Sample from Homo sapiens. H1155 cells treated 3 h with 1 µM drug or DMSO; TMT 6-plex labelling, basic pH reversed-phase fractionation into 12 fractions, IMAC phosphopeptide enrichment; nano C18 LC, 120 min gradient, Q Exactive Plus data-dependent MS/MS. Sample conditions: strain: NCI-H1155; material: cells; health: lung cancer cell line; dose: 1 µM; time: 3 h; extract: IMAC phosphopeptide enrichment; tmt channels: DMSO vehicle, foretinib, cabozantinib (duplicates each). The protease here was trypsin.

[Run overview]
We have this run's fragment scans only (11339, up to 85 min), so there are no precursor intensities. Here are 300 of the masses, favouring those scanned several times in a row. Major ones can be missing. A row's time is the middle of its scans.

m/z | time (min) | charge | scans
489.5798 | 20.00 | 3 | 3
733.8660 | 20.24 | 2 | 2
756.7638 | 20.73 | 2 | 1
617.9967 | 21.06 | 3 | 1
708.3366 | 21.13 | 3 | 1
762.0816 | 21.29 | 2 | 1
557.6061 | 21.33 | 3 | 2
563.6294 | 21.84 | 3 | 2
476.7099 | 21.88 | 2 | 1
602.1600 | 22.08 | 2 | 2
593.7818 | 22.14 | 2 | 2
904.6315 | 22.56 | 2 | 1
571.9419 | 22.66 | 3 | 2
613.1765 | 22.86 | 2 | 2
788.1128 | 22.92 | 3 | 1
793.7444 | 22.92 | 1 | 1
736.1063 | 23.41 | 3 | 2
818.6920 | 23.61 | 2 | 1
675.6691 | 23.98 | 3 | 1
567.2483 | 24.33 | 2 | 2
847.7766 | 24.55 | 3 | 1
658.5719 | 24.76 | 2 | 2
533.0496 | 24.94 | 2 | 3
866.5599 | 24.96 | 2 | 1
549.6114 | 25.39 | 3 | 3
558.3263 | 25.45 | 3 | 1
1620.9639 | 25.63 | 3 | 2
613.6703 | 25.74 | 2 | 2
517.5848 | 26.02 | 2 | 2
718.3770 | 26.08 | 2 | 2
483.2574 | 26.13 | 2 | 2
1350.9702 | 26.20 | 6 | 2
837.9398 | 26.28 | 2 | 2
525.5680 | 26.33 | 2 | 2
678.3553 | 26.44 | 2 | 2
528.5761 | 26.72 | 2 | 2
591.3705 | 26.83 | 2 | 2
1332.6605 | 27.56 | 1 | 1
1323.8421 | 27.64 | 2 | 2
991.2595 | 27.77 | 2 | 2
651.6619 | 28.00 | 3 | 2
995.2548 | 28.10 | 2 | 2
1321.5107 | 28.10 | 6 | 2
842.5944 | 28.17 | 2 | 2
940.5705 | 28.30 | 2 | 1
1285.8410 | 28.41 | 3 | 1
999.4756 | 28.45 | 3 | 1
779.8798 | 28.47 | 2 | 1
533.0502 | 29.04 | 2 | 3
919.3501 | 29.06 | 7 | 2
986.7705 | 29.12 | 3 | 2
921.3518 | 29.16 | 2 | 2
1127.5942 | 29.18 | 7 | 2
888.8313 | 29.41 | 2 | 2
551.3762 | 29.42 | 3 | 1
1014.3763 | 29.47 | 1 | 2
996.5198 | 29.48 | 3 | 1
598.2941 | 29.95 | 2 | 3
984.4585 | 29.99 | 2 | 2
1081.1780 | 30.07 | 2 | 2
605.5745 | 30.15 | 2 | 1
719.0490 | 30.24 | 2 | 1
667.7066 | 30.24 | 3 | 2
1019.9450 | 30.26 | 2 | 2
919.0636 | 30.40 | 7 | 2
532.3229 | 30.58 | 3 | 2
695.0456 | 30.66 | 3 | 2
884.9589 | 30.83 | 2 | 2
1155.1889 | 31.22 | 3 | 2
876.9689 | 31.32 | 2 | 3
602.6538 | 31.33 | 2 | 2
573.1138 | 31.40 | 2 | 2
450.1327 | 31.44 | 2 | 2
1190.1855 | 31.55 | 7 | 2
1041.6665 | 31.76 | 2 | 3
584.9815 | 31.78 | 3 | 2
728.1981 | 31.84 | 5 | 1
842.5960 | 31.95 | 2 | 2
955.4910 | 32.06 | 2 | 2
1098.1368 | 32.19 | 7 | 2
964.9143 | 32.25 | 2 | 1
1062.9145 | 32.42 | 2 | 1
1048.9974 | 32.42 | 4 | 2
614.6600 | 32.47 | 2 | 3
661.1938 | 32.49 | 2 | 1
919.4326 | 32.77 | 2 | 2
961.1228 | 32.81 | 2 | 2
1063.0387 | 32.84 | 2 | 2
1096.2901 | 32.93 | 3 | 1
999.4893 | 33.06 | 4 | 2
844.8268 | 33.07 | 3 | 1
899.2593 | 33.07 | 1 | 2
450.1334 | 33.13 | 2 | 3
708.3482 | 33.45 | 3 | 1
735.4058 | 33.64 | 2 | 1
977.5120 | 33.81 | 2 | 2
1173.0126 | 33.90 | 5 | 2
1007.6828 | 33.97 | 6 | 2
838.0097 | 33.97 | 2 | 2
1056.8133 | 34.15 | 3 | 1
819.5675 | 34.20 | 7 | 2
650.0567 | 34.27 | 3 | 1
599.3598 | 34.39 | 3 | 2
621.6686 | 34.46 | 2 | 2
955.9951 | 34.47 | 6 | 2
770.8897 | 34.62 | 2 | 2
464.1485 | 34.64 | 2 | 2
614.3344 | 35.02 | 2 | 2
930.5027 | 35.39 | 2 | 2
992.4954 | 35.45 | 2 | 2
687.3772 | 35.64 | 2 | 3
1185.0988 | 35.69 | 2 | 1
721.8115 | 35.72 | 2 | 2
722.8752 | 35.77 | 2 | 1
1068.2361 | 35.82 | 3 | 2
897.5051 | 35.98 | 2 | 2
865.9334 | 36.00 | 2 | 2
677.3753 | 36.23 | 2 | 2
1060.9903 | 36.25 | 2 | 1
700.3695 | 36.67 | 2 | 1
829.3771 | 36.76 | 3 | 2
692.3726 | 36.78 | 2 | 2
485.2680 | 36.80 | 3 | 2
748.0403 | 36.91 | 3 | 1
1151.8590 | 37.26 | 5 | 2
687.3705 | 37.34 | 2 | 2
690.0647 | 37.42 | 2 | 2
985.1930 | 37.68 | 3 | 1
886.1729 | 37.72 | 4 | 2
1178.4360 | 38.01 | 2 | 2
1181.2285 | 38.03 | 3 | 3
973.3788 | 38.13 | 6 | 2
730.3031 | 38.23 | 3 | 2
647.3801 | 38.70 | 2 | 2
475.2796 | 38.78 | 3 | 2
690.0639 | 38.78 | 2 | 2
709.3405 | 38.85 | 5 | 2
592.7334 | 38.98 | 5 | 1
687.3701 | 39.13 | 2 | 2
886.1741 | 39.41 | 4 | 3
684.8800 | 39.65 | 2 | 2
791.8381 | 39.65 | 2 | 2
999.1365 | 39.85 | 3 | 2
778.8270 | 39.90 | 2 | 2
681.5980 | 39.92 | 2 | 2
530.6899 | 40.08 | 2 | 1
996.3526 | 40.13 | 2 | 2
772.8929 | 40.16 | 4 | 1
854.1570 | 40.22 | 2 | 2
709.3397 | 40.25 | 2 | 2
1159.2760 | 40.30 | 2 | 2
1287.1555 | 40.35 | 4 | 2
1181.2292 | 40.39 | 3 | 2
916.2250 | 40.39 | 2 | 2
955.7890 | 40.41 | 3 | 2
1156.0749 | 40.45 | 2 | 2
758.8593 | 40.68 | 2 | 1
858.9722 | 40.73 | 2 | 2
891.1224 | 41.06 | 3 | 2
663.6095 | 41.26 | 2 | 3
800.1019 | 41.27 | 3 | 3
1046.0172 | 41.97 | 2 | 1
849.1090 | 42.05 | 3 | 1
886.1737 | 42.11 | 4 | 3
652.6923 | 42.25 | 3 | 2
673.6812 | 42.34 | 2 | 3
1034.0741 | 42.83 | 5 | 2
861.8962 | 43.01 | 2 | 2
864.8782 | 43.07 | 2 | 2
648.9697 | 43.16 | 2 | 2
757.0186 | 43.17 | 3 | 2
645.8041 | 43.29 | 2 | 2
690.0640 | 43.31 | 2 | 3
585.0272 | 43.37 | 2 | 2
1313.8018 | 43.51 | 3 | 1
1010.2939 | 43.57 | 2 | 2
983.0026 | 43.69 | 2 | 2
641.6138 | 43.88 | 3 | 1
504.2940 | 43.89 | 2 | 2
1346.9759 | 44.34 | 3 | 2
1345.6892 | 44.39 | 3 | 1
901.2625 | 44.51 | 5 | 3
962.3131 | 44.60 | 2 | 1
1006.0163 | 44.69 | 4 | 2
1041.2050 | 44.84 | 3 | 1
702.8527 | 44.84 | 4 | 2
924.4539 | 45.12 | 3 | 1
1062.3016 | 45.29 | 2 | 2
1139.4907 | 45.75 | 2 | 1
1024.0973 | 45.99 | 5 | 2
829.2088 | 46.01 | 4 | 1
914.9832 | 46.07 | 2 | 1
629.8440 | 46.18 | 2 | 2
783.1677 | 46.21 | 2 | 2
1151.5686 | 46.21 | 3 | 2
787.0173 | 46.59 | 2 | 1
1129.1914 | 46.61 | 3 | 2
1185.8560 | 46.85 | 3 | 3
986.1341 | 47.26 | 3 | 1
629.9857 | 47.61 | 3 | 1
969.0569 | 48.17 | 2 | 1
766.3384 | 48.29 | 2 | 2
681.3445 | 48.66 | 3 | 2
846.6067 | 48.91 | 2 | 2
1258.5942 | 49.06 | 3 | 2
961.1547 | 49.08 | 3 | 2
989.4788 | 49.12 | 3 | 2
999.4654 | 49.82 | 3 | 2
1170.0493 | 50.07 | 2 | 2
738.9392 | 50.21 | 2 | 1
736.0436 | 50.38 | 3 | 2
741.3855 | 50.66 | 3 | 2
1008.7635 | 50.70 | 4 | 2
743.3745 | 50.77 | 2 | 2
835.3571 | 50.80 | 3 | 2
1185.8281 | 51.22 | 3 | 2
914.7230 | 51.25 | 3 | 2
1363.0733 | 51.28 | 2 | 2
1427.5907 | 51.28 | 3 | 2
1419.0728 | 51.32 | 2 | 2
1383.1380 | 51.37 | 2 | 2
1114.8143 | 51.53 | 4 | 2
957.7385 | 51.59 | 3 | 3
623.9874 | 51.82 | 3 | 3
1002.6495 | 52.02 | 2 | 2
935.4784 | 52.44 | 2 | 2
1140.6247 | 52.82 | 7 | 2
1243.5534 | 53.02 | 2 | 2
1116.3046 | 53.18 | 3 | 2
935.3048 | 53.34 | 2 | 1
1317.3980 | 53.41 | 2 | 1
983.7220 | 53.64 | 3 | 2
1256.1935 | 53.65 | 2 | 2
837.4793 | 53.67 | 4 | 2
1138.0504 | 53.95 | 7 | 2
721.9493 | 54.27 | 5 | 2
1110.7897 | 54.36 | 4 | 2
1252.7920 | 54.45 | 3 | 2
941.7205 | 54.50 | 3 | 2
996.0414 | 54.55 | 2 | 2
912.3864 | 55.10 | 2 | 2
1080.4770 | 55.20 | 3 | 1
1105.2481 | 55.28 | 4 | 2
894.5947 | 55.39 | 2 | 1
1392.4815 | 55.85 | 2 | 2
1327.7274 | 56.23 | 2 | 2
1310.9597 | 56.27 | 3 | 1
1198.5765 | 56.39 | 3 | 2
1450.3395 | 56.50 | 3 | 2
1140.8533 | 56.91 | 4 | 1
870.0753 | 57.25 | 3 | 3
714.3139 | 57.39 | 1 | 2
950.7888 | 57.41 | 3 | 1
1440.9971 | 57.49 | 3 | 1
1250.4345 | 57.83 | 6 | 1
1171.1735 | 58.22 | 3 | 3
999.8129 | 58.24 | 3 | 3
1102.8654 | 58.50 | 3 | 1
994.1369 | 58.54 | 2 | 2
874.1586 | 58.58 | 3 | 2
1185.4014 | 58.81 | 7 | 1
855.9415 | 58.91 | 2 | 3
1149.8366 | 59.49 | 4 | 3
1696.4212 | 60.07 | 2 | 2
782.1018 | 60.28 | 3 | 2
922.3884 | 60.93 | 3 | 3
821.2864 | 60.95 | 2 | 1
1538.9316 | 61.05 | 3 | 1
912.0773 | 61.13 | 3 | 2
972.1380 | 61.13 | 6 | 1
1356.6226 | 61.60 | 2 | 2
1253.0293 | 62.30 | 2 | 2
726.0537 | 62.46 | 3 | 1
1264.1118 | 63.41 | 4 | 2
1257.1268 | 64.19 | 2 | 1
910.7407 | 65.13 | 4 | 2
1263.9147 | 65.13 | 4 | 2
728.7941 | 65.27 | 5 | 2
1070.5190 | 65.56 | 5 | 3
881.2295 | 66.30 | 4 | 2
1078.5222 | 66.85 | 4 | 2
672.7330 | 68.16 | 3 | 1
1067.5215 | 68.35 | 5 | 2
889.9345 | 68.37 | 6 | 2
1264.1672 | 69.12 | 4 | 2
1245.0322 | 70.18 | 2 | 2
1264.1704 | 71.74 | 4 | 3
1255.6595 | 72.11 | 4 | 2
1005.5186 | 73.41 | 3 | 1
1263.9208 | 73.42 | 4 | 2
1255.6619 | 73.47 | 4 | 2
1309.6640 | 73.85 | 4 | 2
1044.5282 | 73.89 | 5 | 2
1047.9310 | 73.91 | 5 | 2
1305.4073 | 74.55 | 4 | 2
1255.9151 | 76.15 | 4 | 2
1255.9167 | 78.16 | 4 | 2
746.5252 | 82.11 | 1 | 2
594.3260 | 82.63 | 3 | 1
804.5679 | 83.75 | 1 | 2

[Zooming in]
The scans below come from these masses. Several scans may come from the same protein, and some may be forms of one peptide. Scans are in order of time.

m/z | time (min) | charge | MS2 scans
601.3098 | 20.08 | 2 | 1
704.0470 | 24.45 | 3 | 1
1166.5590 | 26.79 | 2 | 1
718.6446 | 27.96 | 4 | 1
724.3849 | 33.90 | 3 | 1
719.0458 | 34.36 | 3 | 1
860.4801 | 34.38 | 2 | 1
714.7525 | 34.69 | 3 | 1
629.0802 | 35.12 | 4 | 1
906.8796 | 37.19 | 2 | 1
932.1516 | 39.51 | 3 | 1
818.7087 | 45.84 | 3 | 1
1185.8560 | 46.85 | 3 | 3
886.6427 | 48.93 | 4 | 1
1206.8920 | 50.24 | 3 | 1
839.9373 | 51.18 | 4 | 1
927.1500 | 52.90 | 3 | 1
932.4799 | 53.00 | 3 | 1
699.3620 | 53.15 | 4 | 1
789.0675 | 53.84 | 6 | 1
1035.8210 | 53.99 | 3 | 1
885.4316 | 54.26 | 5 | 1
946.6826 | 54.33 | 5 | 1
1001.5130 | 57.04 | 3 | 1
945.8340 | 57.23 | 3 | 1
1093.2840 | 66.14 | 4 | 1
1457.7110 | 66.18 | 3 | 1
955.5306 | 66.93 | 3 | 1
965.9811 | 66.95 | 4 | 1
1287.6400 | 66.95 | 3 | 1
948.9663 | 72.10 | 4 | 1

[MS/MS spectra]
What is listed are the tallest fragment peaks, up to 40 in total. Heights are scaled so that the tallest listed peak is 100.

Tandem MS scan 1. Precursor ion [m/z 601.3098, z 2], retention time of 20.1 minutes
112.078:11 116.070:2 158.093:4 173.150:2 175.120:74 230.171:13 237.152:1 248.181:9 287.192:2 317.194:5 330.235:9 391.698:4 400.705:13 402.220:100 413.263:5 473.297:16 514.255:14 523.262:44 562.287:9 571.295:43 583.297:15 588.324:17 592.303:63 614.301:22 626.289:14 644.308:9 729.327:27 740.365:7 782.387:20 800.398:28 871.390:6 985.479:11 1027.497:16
Suggested sequence: [TMT6plex]-GDPDDAARR [very strong]
Fragment matches:
mz,ion
158.093,y1-NH3
175.120,y1
230.171,cleaved tag
237.152,y4²⁺
287.192,b1
391.698,y7-H2O²⁺
400.705,y7²⁺
402.220,b2
473.297,y4
514.255,b8²⁺
571.295,y5-NH3
588.324,y5
592.303,parent-H2O²⁺
614.301,b4
626.289,internal PDDAAR
729.327,b5
782.387,y7-H2O
800.398,y7
1027.497,b8

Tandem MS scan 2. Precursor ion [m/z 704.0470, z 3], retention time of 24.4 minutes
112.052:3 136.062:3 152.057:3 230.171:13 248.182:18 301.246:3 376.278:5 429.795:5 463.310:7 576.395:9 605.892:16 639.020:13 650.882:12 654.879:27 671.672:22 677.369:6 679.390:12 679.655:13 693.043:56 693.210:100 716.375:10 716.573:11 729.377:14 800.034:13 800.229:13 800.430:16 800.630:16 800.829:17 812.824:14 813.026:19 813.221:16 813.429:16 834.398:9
Suggested sequence: unassigned

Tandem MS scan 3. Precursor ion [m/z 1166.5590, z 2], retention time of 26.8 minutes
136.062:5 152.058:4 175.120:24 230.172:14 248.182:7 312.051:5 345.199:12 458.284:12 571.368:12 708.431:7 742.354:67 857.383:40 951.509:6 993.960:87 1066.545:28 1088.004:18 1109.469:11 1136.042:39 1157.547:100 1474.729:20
Suggested sequence: [TMT6plex]-DLLHNEDRHDDYFQER selected as M+1 [very strong]
Fragment matches:
mz,ion
175.120,y1
230.172,cleaved tag
345.199,b1
458.284,b2
571.368,b3
708.431,b4
742.354,y5
857.383,y6
951.509,b6
993.960,y15²⁺
1066.545,b7
1109.469,y8
1157.547,parent-NH3²⁺
1474.729,b10

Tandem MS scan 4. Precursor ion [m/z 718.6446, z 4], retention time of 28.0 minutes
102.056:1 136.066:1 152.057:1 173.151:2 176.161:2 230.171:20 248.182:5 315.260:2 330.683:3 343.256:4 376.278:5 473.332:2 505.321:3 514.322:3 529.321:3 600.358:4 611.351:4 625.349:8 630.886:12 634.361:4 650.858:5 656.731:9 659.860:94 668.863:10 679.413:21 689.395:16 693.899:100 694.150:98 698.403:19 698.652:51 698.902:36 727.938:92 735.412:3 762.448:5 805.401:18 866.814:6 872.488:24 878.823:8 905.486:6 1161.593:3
Suggested sequence: [TMT6plex]-LSMEDSK[TMT6plex]S[Phospho]PPPK[TMT6plex]ATEEK[TMT6plex] selected as M+1 [very strong]
Fragment matches:
mz,ion
102.056,E immonium
230.171,cleaved tag
315.260,a1
343.256,b1
376.278,y1
505.321,y2
625.349,b7²⁺
630.886,y7²⁺
634.361,y3
659.860,b8-H3PO4²⁺
679.413,y8²⁺
689.395,y12³⁺
693.899,parent-H3PO4⁴⁺
694.150,parent-H3PO4⁴⁺ iso1
727.938,y9²⁺
735.412,y4
762.448,y10-H3PO4²⁺
805.401,b5

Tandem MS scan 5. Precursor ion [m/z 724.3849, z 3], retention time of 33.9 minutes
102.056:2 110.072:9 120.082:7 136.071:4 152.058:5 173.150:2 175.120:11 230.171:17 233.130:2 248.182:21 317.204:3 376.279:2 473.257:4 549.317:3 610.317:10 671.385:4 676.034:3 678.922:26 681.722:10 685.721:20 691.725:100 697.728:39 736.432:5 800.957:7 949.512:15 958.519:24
Suggested sequence: [TMT6plex]-SSS[Phospho]EDK[TMT6plex]ITVHFINR [weak] / [TMT6plex]-SS[Phospho]SEDK[TMT6plex]ITVHFINR [very weak]
Localization is not certain.
Fragment matches (first sequence):
mz,ion
102.056,E immonium
110.072,H immonium
120.082,F immonium
175.120,y1
230.171,cleaved tag
317.204,b1
473.257,b3-H3PO4
549.317,y4
678.922,y9²⁺
691.725,parent-H3PO4³⁺
736.432,y10²⁺
800.957,y11²⁺

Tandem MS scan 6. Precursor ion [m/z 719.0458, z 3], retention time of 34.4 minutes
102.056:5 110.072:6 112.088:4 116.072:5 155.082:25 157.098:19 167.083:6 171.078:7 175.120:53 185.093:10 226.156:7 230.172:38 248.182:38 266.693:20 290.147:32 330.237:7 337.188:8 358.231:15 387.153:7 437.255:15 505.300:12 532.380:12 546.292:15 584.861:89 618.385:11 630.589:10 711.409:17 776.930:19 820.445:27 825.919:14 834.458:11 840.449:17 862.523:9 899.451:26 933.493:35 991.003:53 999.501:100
Suggested sequence: [TMT6plex]-QFLSETEK[TMT6plex]MSPEDR [very strong]
Fragment matches:
mz,ion
102.056,E immonium
112.088,R-NH3 immonium
157.098,internal SP-CO
167.083,internal SP-H2O
175.120,y1
185.093,internal SP
230.172,cleaved tag
290.147,y2
330.237,a1
358.231,b1
505.300,b2
546.292,y7²⁺
618.385,b3
711.409,b8²⁺
776.930,b9²⁺
820.445,b10²⁺
825.919,y12²⁺
834.458,b5
899.451,y13²⁺
933.493,b12²⁺
991.003,b13²⁺

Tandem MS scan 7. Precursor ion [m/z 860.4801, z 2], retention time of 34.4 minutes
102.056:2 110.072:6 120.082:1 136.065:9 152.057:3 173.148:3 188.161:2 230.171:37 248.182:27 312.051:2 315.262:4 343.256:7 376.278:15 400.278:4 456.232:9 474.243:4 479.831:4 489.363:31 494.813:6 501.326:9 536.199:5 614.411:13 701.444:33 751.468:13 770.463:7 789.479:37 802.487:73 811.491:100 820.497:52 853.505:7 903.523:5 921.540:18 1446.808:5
Suggested sequence: [TMT6plex]-IGTLHTS[Phospho]PDLK[TMT6plex] [very strong]
Fragment matches:
mz,ion
110.072,H immonium
230.171,cleaved tag
315.262,a1
343.256,b1
376.278,y1
400.278,b2
489.363,y2
501.326,b3
614.411,b4
701.444,y4
751.468,b5
770.463,y5-H3PO4
811.491,parent-H3PO4²⁺
921.540,b7-H3PO4

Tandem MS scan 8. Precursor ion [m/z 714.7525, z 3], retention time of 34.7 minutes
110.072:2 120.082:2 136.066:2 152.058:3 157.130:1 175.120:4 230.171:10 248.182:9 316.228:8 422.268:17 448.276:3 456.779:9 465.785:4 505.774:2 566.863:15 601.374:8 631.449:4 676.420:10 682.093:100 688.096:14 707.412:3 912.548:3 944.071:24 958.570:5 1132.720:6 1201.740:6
Suggested sequence: [TMT6plex]-FALK[TMT6plex]VDS[Phospho]PDVK[TMT6plex]R [strong]
Fragment matches:
mz,ion
120.082,F immonium
175.120,y1
230.171,cleaved tag
316.228,y3²⁺
422.268,y5²⁺
448.276,b2
456.779,y6-H3PO4²⁺
566.863,b6²⁺
601.374,b7-H3PO4²⁺
631.449,y3
682.093,parent-H3PO4³⁺
707.412,b9-H3PO4²⁺
912.548,y6-H3PO4
1132.720,b6
1201.740,b7-H3PO4

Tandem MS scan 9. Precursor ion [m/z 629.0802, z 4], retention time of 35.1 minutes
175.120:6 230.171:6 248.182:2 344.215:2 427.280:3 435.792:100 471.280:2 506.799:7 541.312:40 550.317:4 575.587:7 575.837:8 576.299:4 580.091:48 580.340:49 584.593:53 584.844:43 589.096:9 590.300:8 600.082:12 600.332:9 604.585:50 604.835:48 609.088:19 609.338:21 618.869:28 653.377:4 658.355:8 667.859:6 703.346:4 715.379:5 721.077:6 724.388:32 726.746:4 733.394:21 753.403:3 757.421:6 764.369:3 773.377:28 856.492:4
Suggested sequence: [TMT6plex]-NWGAVVRS[Phospho]PEGT[Phospho]PQK[TMT6plex]IR [very strong]
Fragment matches:
mz,ion
175.120,y1
230.171,cleaved tag
344.215,b1
427.280,y5-NH3²⁺
435.792,y5²⁺
506.799,b7²⁺
541.312,b8-H3PO4²⁺
590.300,b8²⁺
604.585,parent-H3PO4⁴⁺
604.835,parent-H3PO4⁴⁺ iso1
618.869,y9-H3PO4²⁺
658.355,b4
667.859,y9²⁺
703.346,b10²⁺
757.421,b5
773.377,b12-H3PO4²⁺
856.492,b6

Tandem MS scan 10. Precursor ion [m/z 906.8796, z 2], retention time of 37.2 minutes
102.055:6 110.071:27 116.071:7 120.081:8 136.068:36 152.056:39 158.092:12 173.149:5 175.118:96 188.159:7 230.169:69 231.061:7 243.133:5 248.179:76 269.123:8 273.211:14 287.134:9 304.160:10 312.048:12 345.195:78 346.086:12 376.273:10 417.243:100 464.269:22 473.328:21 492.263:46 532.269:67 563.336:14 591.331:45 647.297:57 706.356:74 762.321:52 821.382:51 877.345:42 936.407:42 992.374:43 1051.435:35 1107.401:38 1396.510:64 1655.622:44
Suggested sequence: [TMT6plex]-DFVDDDDDDDLER [very strong]
Fragment matches:
mz,ion
102.055,E immonium
120.081,F immonium
158.092,y1-NH3
175.118,y1
230.169,cleaved tag
231.061,internal DD
243.133,internal LE
287.134,y2-NH3
304.160,y2
345.195,b1
346.086,internal DDD
417.243,y3
464.269,a2
492.263,b2
532.269,y4
563.336,a3
591.331,b3
647.297,y5
706.356,b4
762.321,y6
821.382,b5
877.345,y7
936.407,b6
992.374,y8
1051.435,b7
1107.401,y9
1396.510,b10

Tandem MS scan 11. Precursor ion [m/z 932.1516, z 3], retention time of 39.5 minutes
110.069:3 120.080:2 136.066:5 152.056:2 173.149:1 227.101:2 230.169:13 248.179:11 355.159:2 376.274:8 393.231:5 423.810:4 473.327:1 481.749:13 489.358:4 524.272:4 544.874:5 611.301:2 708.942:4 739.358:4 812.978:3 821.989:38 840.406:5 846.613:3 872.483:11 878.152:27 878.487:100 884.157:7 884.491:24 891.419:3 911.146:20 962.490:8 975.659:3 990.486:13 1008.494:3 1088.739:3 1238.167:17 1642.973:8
Suggested sequence: [TMT6plex]-YMSQM[Oxidation]S[Phospho]VPEQAELEK[TMT6plex]LK[TMT6plex] [very strong]
Fragment matches:
mz,ion
230.169,cleaved tag
355.159,internal PEQ
376.274,y1
393.231,b1
423.810,y3²⁺
489.358,y2
524.272,b2
544.874,y5²⁺
611.301,b3
708.942,y8²⁺
739.358,b4
812.978,y10-H2O²⁺
821.989,y10²⁺
846.613,y3
975.659,y4
1088.739,y5
1642.973,y10

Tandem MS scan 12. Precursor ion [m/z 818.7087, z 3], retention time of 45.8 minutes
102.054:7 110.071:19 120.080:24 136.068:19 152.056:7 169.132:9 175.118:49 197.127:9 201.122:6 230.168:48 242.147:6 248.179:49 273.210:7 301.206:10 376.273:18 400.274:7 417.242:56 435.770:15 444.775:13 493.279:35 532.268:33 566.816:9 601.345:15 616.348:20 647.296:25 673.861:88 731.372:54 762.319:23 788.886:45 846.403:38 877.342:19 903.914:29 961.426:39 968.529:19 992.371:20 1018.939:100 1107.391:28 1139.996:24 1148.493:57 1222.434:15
Suggested sequence: [TMT6plex]-AVNSLRDFVDDDDDDDLER selected as M+1 [very strong]
Fragment matches:
mz,ion
102.054,E immonium
120.080,F immonium
175.118,y1
201.122,internal SL
230.168,cleaved tag
273.210,a1
301.206,b1
400.274,b2
417.242,y3
435.770,b6²⁺
493.279,b7²⁺
532.268,y4
566.816,b8²⁺
601.345,b4
616.348,b9²⁺
647.296,y5
673.861,b10²⁺
731.372,b11²⁺
762.319,y6
788.886,b12²⁺
846.403,b13²⁺
877.342,y7
903.914,b14²⁺
961.426,b15²⁺
968.529,b7-NH3
992.371,y8
1018.939,b16²⁺
1107.391,y9
1139.996,b18²⁺
1222.434,y10

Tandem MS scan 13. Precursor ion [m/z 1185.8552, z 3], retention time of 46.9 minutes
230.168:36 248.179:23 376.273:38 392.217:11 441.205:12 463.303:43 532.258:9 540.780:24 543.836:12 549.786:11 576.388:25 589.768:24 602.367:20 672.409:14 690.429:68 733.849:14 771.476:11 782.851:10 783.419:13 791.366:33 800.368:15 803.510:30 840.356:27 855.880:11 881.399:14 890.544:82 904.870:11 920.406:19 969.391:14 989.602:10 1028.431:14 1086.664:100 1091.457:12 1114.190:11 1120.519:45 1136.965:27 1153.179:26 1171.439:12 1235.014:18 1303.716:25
Suggested sequence: [+229.1629]-NVRS[+79.9663]DIS[+79.9663]DQEEDEESEGC[+58.0055]PVSINLSK[+229.1629] [strong]
Fragment matches:
mz,ion
230.168,cleaved tag
376.273,y1
392.217,b5-H3PO4²⁺
441.205,b5²⁺
463.303,y2
532.258,b7-H3PO4²⁺
543.836,y8²⁺
576.388,y3
589.768,b8-H3PO4²⁺
690.429,y4
783.419,b5-H3PO4
803.510,y5
840.356,b12-H3PO4²⁺
881.399,b5
890.544,y6
904.870,b13-H3PO4²⁺
969.391,b14-H3PO4²⁺
1086.664,y8
1153.179,parent-H3PO4³⁺

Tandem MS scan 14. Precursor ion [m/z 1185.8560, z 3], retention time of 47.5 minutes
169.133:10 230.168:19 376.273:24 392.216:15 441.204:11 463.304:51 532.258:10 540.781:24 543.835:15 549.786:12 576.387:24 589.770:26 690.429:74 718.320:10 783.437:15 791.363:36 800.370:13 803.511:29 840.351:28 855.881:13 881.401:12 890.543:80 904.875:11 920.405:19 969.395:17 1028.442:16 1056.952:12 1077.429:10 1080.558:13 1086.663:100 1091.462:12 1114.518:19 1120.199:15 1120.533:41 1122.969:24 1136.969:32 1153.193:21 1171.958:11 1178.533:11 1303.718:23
The same precursor as scan 13. Recurring here: scan 13's y1, y2, y3, y4, y5, y6, y8 and y8²⁺.
Suggested sequence: [+229.1629]-NVRS[+79.9663]DIS[+79.9663]DQEEDEESEGC[+58.0055]PVSINLSK[+229.1629] [strong]
Fragment matches:
mz,ion
230.168,cleaved tag
376.273,y1
392.216,b5-H3PO4²⁺
441.204,b5²⁺
463.304,y2
532.258,b7-H3PO4²⁺
543.835,y8²⁺
576.387,y3
589.770,b8-H3PO4²⁺
690.429,y4
718.320,b10-H3PO4²⁺
803.511,y5
840.351,b12-H3PO4²⁺
881.401,b5
890.543,y6
904.875,b13-H3PO4²⁺
969.395,b14-H3PO4²⁺
1077.429,b16-H3PO4²⁺
1086.663,y8
1153.193,parent-H3PO4³⁺
1178.533,b8-H3PO4

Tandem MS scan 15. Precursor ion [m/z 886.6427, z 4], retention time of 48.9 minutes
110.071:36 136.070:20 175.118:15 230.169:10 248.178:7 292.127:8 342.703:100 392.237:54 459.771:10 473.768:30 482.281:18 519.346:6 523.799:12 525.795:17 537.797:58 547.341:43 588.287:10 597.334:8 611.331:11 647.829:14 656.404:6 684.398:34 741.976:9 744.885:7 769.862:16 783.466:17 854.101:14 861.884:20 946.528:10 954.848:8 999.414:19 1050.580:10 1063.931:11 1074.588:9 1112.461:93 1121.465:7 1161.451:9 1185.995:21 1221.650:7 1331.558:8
Suggested sequence: [+229.1629]-FGIHVYQFPEC[+58.0055]DS[+79.9663]DEDEDFK[+229.1629]QQDR [strong]
Fragment matches:
mz,ion
110.071,H immonium
175.118,y1
230.169,cleaved tag
292.127,internal YQ
342.703,b4²⁺
392.237,b5²⁺
473.768,b6²⁺
519.346,a3
525.795,y6²⁺
537.797,b7²⁺
547.341,b3
611.331,b8²⁺
647.829,y8²⁺
656.404,a4
684.398,b4
769.862,y10²⁺
783.466,b5
861.884,y12-H3PO4²⁺
946.528,b6
1050.580,y6
1074.588,b7
1221.650,b8

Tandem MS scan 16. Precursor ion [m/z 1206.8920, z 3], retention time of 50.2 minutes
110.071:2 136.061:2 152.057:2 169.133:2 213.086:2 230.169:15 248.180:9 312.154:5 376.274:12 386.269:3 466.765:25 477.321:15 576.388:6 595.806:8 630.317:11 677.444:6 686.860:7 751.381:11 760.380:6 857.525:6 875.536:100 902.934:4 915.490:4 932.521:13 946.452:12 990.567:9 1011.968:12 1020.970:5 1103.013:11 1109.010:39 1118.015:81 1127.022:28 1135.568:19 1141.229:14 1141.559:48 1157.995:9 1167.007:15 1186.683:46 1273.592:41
Suggested sequence: [TMT6plex]-RRQFDEES[Phospho]LESFS[Phospho]SMPDPVDPTTVTK[TMT6plex] selected as M+2 [weak] / [TMT6plex]-RRQFDEES[Phospho]LESFSS[Phospho]MPDPVDPTTVTK[TMT6plex] selected as M+2 [very weak] / [TMT6plex]-RRQFDEES[Phospho]LES[Phospho]FSSMPDPVDPTTVTK[TMT6plex] selected as M+2 [very weak]
Localization is not certain.
Fragment matches (first sequence):
mz,ion
213.086,internal PD
230.169,cleaved tag
312.154,internal DPV
376.274,y1
386.269,b1
466.765,b5²⁺
477.321,y2
576.388,y3
595.806,b7²⁺
630.317,b8-H3PO4²⁺
686.860,b9-H3PO4²⁺
751.381,b10-H3PO4²⁺
857.525,y6-H2O
875.536,y6
915.490,b5-NH3
932.521,b5
990.567,y7
1167.007,b17-H3PO4²⁺
1186.683,y9

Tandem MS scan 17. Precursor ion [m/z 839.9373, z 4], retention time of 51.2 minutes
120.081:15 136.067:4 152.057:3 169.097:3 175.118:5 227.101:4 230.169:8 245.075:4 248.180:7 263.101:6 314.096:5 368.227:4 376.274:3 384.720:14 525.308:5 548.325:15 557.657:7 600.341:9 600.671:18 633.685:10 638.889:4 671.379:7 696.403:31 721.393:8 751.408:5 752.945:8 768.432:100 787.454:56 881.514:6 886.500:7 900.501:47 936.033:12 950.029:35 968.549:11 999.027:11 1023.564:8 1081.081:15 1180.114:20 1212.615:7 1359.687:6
Suggested sequence: [TMT6plex]-K[TMT6plex]RVTFGEDLS[Phospho]PEVFDESLPANTPLR selected as M+1 [very strong]
Fragment matches:
mz,ion
120.081,F immonium
169.097,internal PA
175.118,y1
227.101,internal PE
230.169,cleaved tag
245.075,internal ED
263.101,internal FD
368.227,y3-NH3
384.720,y7²⁺
600.341,y5
638.889,b7²⁺
671.379,y6
696.403,b8²⁺
751.408,y7-NH3
752.945,b9²⁺
768.432,y7
787.454,b10-H3PO4²⁺
881.514,y8
900.501,b12-H3PO4²⁺
950.029,b13-H3PO4²⁺
968.549,y9
999.027,b13²⁺
1023.564,b14-H3PO4²⁺
1081.081,b15-H3PO4²⁺
1212.615,y11
1359.687,y12

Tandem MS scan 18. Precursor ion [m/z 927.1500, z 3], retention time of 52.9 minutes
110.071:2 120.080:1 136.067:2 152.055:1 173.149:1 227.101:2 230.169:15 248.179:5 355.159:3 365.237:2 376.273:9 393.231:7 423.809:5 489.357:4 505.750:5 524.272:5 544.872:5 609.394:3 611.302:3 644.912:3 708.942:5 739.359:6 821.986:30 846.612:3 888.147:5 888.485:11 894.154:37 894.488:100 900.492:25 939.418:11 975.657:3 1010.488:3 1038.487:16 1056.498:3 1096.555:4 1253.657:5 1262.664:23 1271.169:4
Suggested sequence: [TMT6plex]-YMSQMS[Phospho]VPEQAELEK[TMT6plex]LK[TMT6plex] selected as M+1 [very strong]
Fragment matches:
mz,ion
227.101,internal PE
230.169,cleaved tag
355.159,internal PEQ
365.237,a1
376.273,y1
393.231,b1
423.809,y3²⁺
489.357,y2
524.272,b2
544.872,y5²⁺
609.394,y6²⁺
611.302,b3
644.912,y7²⁺
708.942,y8²⁺
739.359,b4
821.986,y10²⁺
846.612,y3
894.154,parent-H3PO4³⁺
894.488,parent-H3PO4³⁺ iso1
939.418,b6-H3PO4
975.657,y4
1038.487,b7-H3PO4
1096.555,b15-H3PO4²⁺

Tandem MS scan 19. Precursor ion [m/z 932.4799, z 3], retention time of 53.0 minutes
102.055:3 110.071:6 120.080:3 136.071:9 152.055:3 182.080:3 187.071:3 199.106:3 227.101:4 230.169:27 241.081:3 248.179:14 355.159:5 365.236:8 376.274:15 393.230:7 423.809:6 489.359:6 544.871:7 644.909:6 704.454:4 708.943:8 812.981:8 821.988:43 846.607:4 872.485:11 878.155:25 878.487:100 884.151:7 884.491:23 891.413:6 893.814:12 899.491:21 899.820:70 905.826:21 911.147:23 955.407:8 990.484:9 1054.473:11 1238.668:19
Suggested sequence: [TMT6plex]-YM[Oxidation]SQMS[Phospho]VPEQAELEK[TMT6plex]LK[TMT6plex] selected as M+1 [very weak] / [TMT6plex]-YM[Oxidation]S[Phospho]QMSVPEQAELEK[TMT6plex]LK[TMT6plex] selected as M+1 [very weak] / [TMT6plex]-YMS[Phospho]QM[Oxidation]SVPEQAELEK[TMT6plex]LK[TMT6plex] selected as M+1 [very weak]
Localization is not certain.
Fragment matches (first sequence):
mz,ion
102.055,E immonium
230.169,cleaved tag
355.159,internal PEQ
365.236,a1
376.274,y1
393.230,b1
423.809,y3²⁺
489.359,y2
544.871,y5²⁺
644.909,y7²⁺
708.943,y8²⁺
812.981,y10-H2O²⁺
821.988,y10²⁺
846.607,y3
899.491,parent-H3PO4³⁺
899.820,parent-H3PO4³⁺ iso1
955.407,b6-H3PO4
1054.473,b7-H3PO4

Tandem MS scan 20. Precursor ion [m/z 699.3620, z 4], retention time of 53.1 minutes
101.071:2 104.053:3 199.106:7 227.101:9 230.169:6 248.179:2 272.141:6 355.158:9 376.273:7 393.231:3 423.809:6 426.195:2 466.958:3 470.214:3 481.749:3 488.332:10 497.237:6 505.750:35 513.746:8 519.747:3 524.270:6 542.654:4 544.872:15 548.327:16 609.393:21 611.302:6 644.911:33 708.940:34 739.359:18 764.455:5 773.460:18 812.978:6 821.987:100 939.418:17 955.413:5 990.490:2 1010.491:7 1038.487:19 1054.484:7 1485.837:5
The same neutral mass as scan 11, in a different charge state, but 14 min later. Shared peaks include that scan's b2, b3, b4, y1, y3²⁺, y5²⁺, y8²⁺ and y10²⁺.
Suggested sequence: [TMT6plex]-YMSQM[Oxidation]S[Phospho]VPEQAELEK[TMT6plex]LK[TMT6plex] [very strong]
Fragment matches:
mz,ion
101.071,Q immonium
104.053,M immonium
199.106,internal PE-CO
227.101,internal PE
230.169,cleaved tag
355.158,internal PEQ
376.273,y1
393.231,b1
423.809,y3²⁺
426.195,internal PEQA
488.332,y4²⁺
524.270,b2
544.872,y5²⁺
548.327,y10³⁺
609.393,y6²⁺
611.302,b3
644.911,y7²⁺
708.940,y8²⁺
739.359,b4
764.455,y9-H2O²⁺
773.460,y9²⁺
812.978,y10-H2O²⁺
821.987,y10²⁺
955.413,b6-H3PO4
1054.484,b7-H3PO4

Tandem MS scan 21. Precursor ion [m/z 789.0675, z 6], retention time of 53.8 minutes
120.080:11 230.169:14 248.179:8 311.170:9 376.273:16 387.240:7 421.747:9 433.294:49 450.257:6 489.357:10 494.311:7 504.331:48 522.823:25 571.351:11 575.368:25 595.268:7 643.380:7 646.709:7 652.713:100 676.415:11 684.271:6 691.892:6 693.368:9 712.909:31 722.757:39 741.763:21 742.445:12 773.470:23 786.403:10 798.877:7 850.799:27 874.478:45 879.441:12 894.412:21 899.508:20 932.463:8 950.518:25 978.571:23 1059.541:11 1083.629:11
Suggested sequence: [+229.1629]-K[+229.1629]EGITGPPADSSK[+229.1629]PIGPDDAIDALSSDFTC[+58.0055]GS[+79.9663]PTAAGK[+229.1629] selected as M+1 [strong]
Fragment matches:
mz,ion
120.080,F immonium
230.169,cleaved tag
376.273,y1
387.240,y6²⁺
421.747,y7-H3PO4²⁺
433.294,y2
450.257,y8-H3PO4²⁺
494.311,b5²⁺
504.331,y3
522.823,b6²⁺
571.351,b7²⁺
575.368,y4
595.268,internal PIGPDD
652.713,b13³⁺
676.415,y5
712.909,b10²⁺
722.757,b15³⁺
741.763,b16³⁺
773.470,y6
850.799,b19³⁺
874.478,b20³⁺
899.508,y8-H3PO4
950.518,b22³⁺
978.571,b13²⁺
1083.629,b15²⁺

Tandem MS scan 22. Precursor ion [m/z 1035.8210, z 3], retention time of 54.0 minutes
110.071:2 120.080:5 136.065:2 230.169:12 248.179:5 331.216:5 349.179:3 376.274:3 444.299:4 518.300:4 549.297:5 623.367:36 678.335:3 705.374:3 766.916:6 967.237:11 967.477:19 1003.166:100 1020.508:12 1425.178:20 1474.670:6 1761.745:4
Suggested sequence: [+229.1629]-TIC[+58.0055]TFDSSGFESMS[+79.9663]PIK[+229.1629]ETVSSR [moderate] / [+229.1629]-TIC[+58.0055]TFDSSGFES[+79.9663]MSPIK[+229.1629]ETVSSR [very weak]
Localization is not certain.
Fragment matches (first sequence):
mz,ion
120.080,F immonium
230.169,cleaved tag
331.216,b1
349.179,y3
444.299,b2
518.300,y7²⁺
549.297,y5
623.367,y9²⁺
678.335,y6
766.916,y12-H3PO4²⁺
1003.166,parent-H3PO4³⁺
1020.508,y17-H3PO4²⁺

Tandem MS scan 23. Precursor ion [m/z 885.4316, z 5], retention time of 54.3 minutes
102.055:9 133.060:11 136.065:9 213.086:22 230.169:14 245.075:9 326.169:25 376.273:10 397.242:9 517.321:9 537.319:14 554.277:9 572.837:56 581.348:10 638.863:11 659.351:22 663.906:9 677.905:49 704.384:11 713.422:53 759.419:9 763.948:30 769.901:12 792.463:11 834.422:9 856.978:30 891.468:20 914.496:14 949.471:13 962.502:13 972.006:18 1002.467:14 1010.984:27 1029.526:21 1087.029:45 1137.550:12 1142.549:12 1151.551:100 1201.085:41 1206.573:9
Suggested sequence: [TMT6plex]-QSVDGK[TMT6plex]APLATGEDDDDEVPDLVENFDEASK[TMT6plex]NEAN selected as M+2 [strong]
Fragment matches:
mz,ion
102.055,E immonium
133.060,y1
213.086,internal PD
230.169,cleaved tag
245.075,internal ED
326.169,internal EVP
537.319,b6²⁺
554.277,internal PDLVE
572.837,b7²⁺
659.351,b4
677.905,b9²⁺
713.422,b10²⁺
763.948,b11²⁺
792.463,b12²⁺
856.978,b13²⁺
891.468,y6
914.496,b14²⁺
962.502,y7
972.006,b15²⁺
1002.467,y16-NH3²⁺
1010.984,y16²⁺
1029.526,b16²⁺
1087.029,b17²⁺
1142.549,b18-H2O²⁺
1151.551,b18²⁺
1201.085,b19²⁺
1206.573,y9

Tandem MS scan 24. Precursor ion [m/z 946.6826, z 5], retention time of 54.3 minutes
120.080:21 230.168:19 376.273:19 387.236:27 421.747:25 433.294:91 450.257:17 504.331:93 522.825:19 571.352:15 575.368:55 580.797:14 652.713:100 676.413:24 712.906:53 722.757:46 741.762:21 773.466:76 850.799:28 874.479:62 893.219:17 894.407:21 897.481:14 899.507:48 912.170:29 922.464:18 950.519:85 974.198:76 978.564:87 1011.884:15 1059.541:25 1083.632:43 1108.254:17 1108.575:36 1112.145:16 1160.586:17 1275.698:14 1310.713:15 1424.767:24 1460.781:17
Suggested sequence: [+229.1629]-K[+229.1629]EGITGPPADSSK[+229.1629]PIGPDDAIDALSSDFTC[+58.0055]GS[+79.9663]PTAAGK[+229.1629] selected as M+1 [strong]
Fragment matches:
mz,ion
120.080,F immonium
230.168,cleaved tag
376.273,y1
387.236,y6²⁺
421.747,y7-H3PO4²⁺
433.294,y2
450.257,y8-H3PO4²⁺
504.331,y3
522.825,b6²⁺
571.352,b7²⁺
575.368,y4
652.713,b13³⁺
676.413,y5
712.906,b10²⁺
722.757,b15³⁺
741.762,b16³⁺
773.466,y6
850.799,b19³⁺
874.479,b20³⁺
899.507,y8-H3PO4
912.170,b21³⁺
950.519,b22³⁺
974.198,b23³⁺
978.564,b13²⁺
1011.884,b24³⁺
1083.632,b15²⁺
1108.254,b27³⁺
1112.145,b16²⁺
1275.698,b19²⁺
1460.781,b23²⁺

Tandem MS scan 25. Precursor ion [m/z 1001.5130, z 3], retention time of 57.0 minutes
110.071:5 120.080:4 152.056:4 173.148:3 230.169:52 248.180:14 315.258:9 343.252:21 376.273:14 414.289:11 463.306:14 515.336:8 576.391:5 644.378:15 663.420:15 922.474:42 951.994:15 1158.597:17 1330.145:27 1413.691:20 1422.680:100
Suggested sequence: [+229.1629]-LATEVNWDEEK[+229.1629]EC[+58.0055]FESLSK[+229.1629] [strong]
Fragment matches:
mz,ion
120.080,F immonium
230.169,cleaved tag
315.258,a1
343.252,b1
376.273,y1
414.289,b2
463.306,y2
515.336,b3
576.391,y3
644.378,b4
663.420,y4
951.994,b12²⁺
1158.597,b8

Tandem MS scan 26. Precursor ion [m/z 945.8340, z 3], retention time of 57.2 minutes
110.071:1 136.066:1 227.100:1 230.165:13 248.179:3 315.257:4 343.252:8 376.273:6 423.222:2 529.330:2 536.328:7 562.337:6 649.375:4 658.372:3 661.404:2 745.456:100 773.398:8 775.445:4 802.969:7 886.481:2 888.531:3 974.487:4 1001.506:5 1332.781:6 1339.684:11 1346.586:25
Suggested sequence: [TMT6plex]-IWEDLDDDDPK[TMT6plex]FINVGEK[TMT6plex] [very strong]
Fragment matches:
mz,ion
315.257,a1
343.252,b1
376.273,y1
529.330,b2
562.337,y3
658.372,b3
661.404,y4
745.456,y9²⁺
773.398,b4
775.445,y5
802.969,y10²⁺
886.481,b5
888.531,y6
974.487,b12²⁺
1001.506,b6
1346.586,b9

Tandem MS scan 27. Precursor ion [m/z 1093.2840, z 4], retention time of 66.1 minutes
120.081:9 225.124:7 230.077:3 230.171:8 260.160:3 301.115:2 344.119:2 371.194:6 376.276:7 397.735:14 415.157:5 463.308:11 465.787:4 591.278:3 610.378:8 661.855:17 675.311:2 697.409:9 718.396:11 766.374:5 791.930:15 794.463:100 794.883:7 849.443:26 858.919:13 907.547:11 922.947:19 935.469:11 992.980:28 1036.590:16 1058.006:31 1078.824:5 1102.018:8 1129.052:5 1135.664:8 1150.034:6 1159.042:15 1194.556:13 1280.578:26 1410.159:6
Suggested sequence: [TMT6plex]-VEK[TMT6plex]DYNDLFDGDDMSNAGDFLNDN[Deamidated]AVEIPSFSK[TMT6plex] [weak] / [TMT6plex]-VEK[TMT6plex]DYNDLFDGDDMSNAGDFLNDNAVEIPSFSK[TMT6plex] selected as M+1 [weak] / [TMT6plex]-VEK[TMT6plex]DYNDLFDGDDMSNAGDFLN[Deamidated]DNAVEIPSFSK[TMT6plex] [very weak]
The extra dalton could be deamidation or an isotope peak.
Fragment matches (first sequence):
mz,ion
120.081,F immonium
230.077,internal ND
230.171,cleaved tag
376.276,y1
397.735,y5²⁺
463.308,y2
465.787,b4²⁺
610.378,y3
661.855,b7²⁺
697.409,y4
718.396,b8²⁺
791.930,b9²⁺
794.463,y5
849.443,b10²⁺
907.547,y6
935.469,b12²⁺
992.980,b13²⁺
1036.590,y7
1102.018,b15²⁺
1135.664,y8
1150.034,b16-H2O²⁺
1159.042,b16²⁺
1194.556,b17²⁺
1280.578,b19²⁺

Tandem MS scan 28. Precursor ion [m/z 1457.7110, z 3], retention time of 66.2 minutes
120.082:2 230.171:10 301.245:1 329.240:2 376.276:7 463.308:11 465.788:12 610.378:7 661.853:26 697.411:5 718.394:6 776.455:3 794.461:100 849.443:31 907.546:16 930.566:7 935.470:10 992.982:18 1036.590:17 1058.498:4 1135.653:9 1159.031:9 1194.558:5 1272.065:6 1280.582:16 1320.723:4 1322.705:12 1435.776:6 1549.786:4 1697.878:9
Suggested sequence: [TMT6plex]-VEK[TMT6plex]DYNDLFDGDDMSNAGDFLNDNAVEIPSFSK[TMT6plex] selected as M+2 [strong] / [TMT6plex]-VEK[TMT6plex]DYNDLFDGDDMSNAGDFLN[Deamidated]DNAVEIPSFSK[TMT6plex] selected as M+1 [very weak]
The extra dalton could be deamidation or an isotope peak.
Fragment matches (first sequence):
mz,ion
120.082,F immonium
230.171,cleaved tag
301.245,a1
329.240,b1
376.276,y1
463.308,y2
465.788,b4²⁺
610.378,y3
661.853,b7²⁺
697.411,y4
718.394,b8²⁺
776.455,y5-H2O
794.461,y5
849.443,b10²⁺
907.546,y6
930.566,b4
935.470,b12²⁺
992.982,b13²⁺
1036.590,y7
1058.498,b14²⁺
1135.653,y8
1159.031,b16²⁺
1194.558,b17²⁺
1272.065,b19-NH3²⁺
1280.582,b19²⁺
1320.723,y10
1322.705,b7
1435.776,b8
1549.786,y12
1697.878,b10

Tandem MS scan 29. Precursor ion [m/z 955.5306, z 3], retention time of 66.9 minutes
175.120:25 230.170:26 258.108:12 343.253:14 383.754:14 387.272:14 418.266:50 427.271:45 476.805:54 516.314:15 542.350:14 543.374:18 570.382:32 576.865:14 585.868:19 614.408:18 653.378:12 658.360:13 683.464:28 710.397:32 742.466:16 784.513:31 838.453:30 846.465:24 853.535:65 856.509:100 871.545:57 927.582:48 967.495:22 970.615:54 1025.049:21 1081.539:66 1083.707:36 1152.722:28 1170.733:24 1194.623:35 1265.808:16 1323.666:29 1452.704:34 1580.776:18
Suggested sequence: [TMT6plex]-IINLTSVLSLQEEINEQGHEVLR selected as M+1 [very strong]
Fragment matches:
mz,ion
175.120,y1
230.170,cleaved tag
258.108,internal QE
343.253,b1
387.272,y3
516.314,y4
570.382,b3
653.378,y5
683.464,b4
710.397,y6
784.513,b5
838.453,y7
853.535,b6-H2O
871.545,b6
967.495,y8
970.615,b7
1081.539,y9
1083.707,b8
1152.722,b9-H2O
1170.733,b9
1194.623,y10
1265.808,b10-H2O
1323.666,y11
1452.704,y12
1580.776,y13

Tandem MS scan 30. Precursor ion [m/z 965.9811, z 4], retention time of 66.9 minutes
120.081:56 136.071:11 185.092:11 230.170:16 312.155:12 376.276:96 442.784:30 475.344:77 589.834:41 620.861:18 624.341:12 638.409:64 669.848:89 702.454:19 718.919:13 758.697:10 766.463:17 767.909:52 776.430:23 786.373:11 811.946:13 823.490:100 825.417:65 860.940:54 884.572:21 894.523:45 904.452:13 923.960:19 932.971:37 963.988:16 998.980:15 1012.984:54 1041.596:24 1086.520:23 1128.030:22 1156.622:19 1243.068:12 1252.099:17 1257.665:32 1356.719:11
Suggested sequence: [+229.1629]-K[+229.1629]DS[+79.9663]LPVC[+58.0055]PVDASGC[+58.0055]FTTEVTDFAGQYVK[+229.1629] [strong]
Fragment matches:
mz,ion
120.081,F immonium
230.170,cleaved tag
312.155,internal PVD
376.276,y1
442.784,b4-H3PO4²⁺
475.344,y2
589.834,b6²⁺
638.409,y3
702.454,b2
766.463,y4
823.490,y5
884.572,b4-H3PO4
894.523,y6
1041.596,y7
1156.622,y8
1257.665,y9
1356.719,y10

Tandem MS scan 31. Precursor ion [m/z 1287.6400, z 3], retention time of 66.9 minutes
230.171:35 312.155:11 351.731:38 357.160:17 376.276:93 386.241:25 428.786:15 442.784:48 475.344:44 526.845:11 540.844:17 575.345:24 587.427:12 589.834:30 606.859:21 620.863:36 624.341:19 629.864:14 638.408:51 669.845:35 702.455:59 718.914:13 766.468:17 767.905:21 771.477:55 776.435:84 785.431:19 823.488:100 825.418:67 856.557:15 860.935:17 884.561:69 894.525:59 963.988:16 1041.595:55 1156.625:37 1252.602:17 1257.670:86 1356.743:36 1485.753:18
The same neutral mass as scan 30, at another charge and at about the same time. Recurring here: scan 30's y3, y4, y5, y6, y7, y8, y9 and y10.
Suggested sequence: [+229.1629]-K[+229.1629]DS[+79.9663]LPVC[+58.0055]PVDASGC[+58.0055]FTTEVTDFAGQYVK[+229.1629] [strong]
Fragment matches:
mz,ion
230.171,cleaved tag
312.155,internal PVD
351.731,b2²⁺
376.276,y1
386.241,b3-H3PO4²⁺
442.784,b4-H3PO4²⁺
475.344,y2
540.844,b6-H3PO4²⁺
587.427,b1
589.834,b6²⁺
638.408,y3
702.455,b2
766.468,y4
771.477,b3-H3PO4
823.488,y5
884.561,b4-H3PO4
894.525,y6
1041.595,y7
1156.625,y8
1252.602,y21-H2O²⁺
1257.670,y9
1356.743,y10

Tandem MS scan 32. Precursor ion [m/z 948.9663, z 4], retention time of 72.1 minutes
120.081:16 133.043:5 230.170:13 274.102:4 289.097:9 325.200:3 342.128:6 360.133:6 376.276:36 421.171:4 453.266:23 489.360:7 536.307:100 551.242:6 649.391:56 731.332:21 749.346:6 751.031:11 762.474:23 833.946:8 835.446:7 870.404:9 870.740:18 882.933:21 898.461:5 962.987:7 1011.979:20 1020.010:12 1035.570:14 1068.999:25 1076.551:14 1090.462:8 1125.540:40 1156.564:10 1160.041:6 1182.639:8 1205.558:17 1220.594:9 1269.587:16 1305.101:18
Suggested sequence: [+229.1629]-GPS[+79.9663]PTPEDVSMK[+229.1629]EENLC[+58.0055]QAFSDALLC[+58.0055]K[+229.1629] [strong]
Fragment matches:
mz,ion
120.081,F immonium
230.170,cleaved tag
274.102,internal SDA
342.128,internal PED
376.276,y1
421.171,internal AFSD
453.266,b3-H3PO4
551.242,b3
731.332,b5-H2O
749.346,b5
833.946,b12-H3PO4²⁺
882.933,b12²⁺
898.461,b13-H3PO4²⁺
962.987,b14-H3PO4²⁺
1011.979,b14²⁺
1020.010,b15-H3PO4²⁺
1068.999,b15²⁺
1076.551,b16-H3PO4²⁺
1090.462,b8
1125.540,b16²⁺

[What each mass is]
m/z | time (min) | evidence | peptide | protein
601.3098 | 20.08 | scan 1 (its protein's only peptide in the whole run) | [TMT6plex]-GDPDDAARR | NCDN (rests on one peptide)
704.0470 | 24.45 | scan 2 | no label | -
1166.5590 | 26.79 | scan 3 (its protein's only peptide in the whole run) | [TMT6plex]-DLLHNEDRHDDYFQER selected as M+1 | CPSF7 (rests on one peptide)
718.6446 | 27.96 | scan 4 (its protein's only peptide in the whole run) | [TMT6plex]-LSMEDSK[TMT6plex]S[Phospho]PPPK[TMT6plex]ATEEK[TMT6plex] selected as M+1 | RPRD1B (rests on one peptide)
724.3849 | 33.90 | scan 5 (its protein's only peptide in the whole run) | [TMT6plex]-SSS[Phospho]EDK[TMT6plex]ITVHFINR (site uncertain) | FDX1 (rests on one peptide)
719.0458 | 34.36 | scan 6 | [TMT6plex]-QFLSETEK[TMT6plex]MSPEDR | UCHL1
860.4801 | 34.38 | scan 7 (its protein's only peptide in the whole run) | [TMT6plex]-IGTLHTS[Phospho]PDLK[TMT6plex] | HPS5 (rests on one peptide)
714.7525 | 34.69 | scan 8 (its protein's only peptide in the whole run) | [TMT6plex]-FALK[TMT6plex]VDS[Phospho]PDVK[TMT6plex]R | HDGFL2 (rests on one peptide)
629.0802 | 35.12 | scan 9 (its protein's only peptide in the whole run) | [TMT6plex]-NWGAVVRS[Phospho]PEGT[Phospho]PQK[TMT6plex]IR | ZC3HC1 (rests on one peptide)
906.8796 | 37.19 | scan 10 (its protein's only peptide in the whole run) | [TMT6plex]-DFVDDDDDDDLER | VIPAS39 (rests on one peptide)
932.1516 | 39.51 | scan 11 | [TMT6plex]-YMSQM[Oxidation]S[Phospho]VPEQAELEK[TMT6plex]LK[TMT6plex] | PCM1
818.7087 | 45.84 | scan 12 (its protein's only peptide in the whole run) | [TMT6plex]-AVNSLRDFVDDDDDDDLER selected as M+1 | VIPAS39 (rests on one peptide)
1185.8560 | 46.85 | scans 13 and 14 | [+229.1629]-NVRS[+79.9663]DIS[+79.9663]DQEEDEESEGC[+58.0055]PVSINLSK[+229.1629] | PCM1
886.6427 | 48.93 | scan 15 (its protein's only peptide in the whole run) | [+229.1629]-FGIHVYQFPEC[+58.0055]DS[+79.9663]DEDEDFK[+229.1629]QQDR | SEPTIN5 (rests on one peptide)
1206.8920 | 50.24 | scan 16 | [TMT6plex]-RRQFDEES[Phospho]LESFS[Phospho]SMPDPVDPTTVTK[TMT6plex] selected as M+2 (site uncertain) | PCM1
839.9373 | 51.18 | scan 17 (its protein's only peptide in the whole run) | [TMT6plex]-K[TMT6plex]RVTFGEDLS[Phospho]PEVFDESLPANTPLR selected as M+1 | CDCA2 (rests on one peptide)
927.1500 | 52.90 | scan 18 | [TMT6plex]-YMSQMS[Phospho]VPEQAELEK[TMT6plex]LK[TMT6plex] selected as M+1 | PCM1
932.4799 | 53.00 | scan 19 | [TMT6plex]-YM[Oxidation]SQMS[Phospho]VPEQAELEK[TMT6plex]LK[TMT6plex] selected as M+1 (site uncertain) | PCM1
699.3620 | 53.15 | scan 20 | [TMT6plex]-YMSQM[Oxidation]S[Phospho]VPEQAELEK[TMT6plex]LK[TMT6plex] | PCM1
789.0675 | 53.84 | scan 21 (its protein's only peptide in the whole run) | [+229.1629]-K[+229.1629]EGITGPPADSSK[+229.1629]PIGPDDAIDALSSDFTC[+58.0055]GS[+79.9663]PTAAGK[+229.1629] selected as M+1 | CAST (rests on one peptide)
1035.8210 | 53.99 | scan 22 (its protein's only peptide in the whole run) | [+229.1629]-TIC[+58.0055]TFDSSGFESMS[+79.9663]PIK[+229.1629]ETVSSR (uncertain) | CDCA2, if the peptide is right (rests on one peptide)
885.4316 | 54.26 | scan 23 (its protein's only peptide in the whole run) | [TMT6plex]-QSVDGK[TMT6plex]APLATGEDDDDEVPDLVENFDEASK[TMT6plex]NEAN selected as M+2 | BTF3 (rests on one peptide)
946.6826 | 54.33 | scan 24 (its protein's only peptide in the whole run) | [+229.1629]-K[+229.1629]EGITGPPADSSK[+229.1629]PIGPDDAIDALSSDFTC[+58.0055]GS[+79.9663]PTAAGK[+229.1629] selected as M+1 | CAST (rests on one peptide)
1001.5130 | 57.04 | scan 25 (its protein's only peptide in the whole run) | [+229.1629]-LATEVNWDEEK[+229.1629]EC[+58.0055]FESLSK[+229.1629] | MLH1 (rests on one peptide)
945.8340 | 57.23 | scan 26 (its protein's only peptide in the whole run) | [TMT6plex]-IWEDLDDDDPK[TMT6plex]FINVGEK[TMT6plex] | WDHD1 (rests on one peptide)
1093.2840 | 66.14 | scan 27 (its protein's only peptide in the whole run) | [TMT6plex]-VEK[TMT6plex]DYNDLFDGDDMSNAGDFLNDN[Deamidated]AVEIPSFSK[TMT6plex] (uncertain) | WDHD1 (rests on one peptide)
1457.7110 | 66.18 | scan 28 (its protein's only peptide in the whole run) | [TMT6plex]-VEK[TMT6plex]DYNDLFDGDDMSNAGDFLNDNAVEIPSFSK[TMT6plex] selected as M+2 | WDHD1 (rests on one peptide)
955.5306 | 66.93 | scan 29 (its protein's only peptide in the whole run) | [TMT6plex]-IINLTSVLSLQEEINEQGHEVLR selected as M+1 | MLH1 (rests on one peptide)
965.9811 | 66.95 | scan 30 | [+229.1629]-K[+229.1629]DS[+79.9663]LPVC[+58.0055]PVDASGC[+58.0055]FTTEVTDFAGQYVK[+229.1629] | IARS1
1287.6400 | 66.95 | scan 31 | [+229.1629]-K[+229.1629]DS[+79.9663]LPVC[+58.0055]PVDASGC[+58.0055]FTTEVTDFAGQYVK[+229.1629] | IARS1
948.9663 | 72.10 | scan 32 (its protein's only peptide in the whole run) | [+229.1629]-GPS[+79.9663]PTPEDVSMK[+229.1629]EENLC[+58.0055]QAFSDALLC[+58.0055]K[+229.1629] | CCNB2 (rests on one peptide)

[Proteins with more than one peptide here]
- Scans 10 and 12: 2 peptides of Spermatogenesis-defective protein 39 homolog (VIPAS39, Q9H9C1). These scans cover residues 38-56 of its 493 residues.
- Scans 11, 13, 14, 16, 18, 19 and 20: 3 peptides of Pericentriolar material 1 protein (PCM1, Q15154). These scans cover residues 88-104, 1250-1275 and 1762-1787 of its 2024 residues.
- Scans 25 and 29: 2 peptides of DNA mismatch repair protein Mlh1 (MLH1, P40692). These scans cover residues 500-522 and 660-678 of its 756 residues.
- Scans 26, 27 and 28: 2 peptides of WD repeat and HMG-box DNA-binding protein 1 (WDHD1, O75717). These scans cover residues 39-56 and 319-351 of its 1129 residues.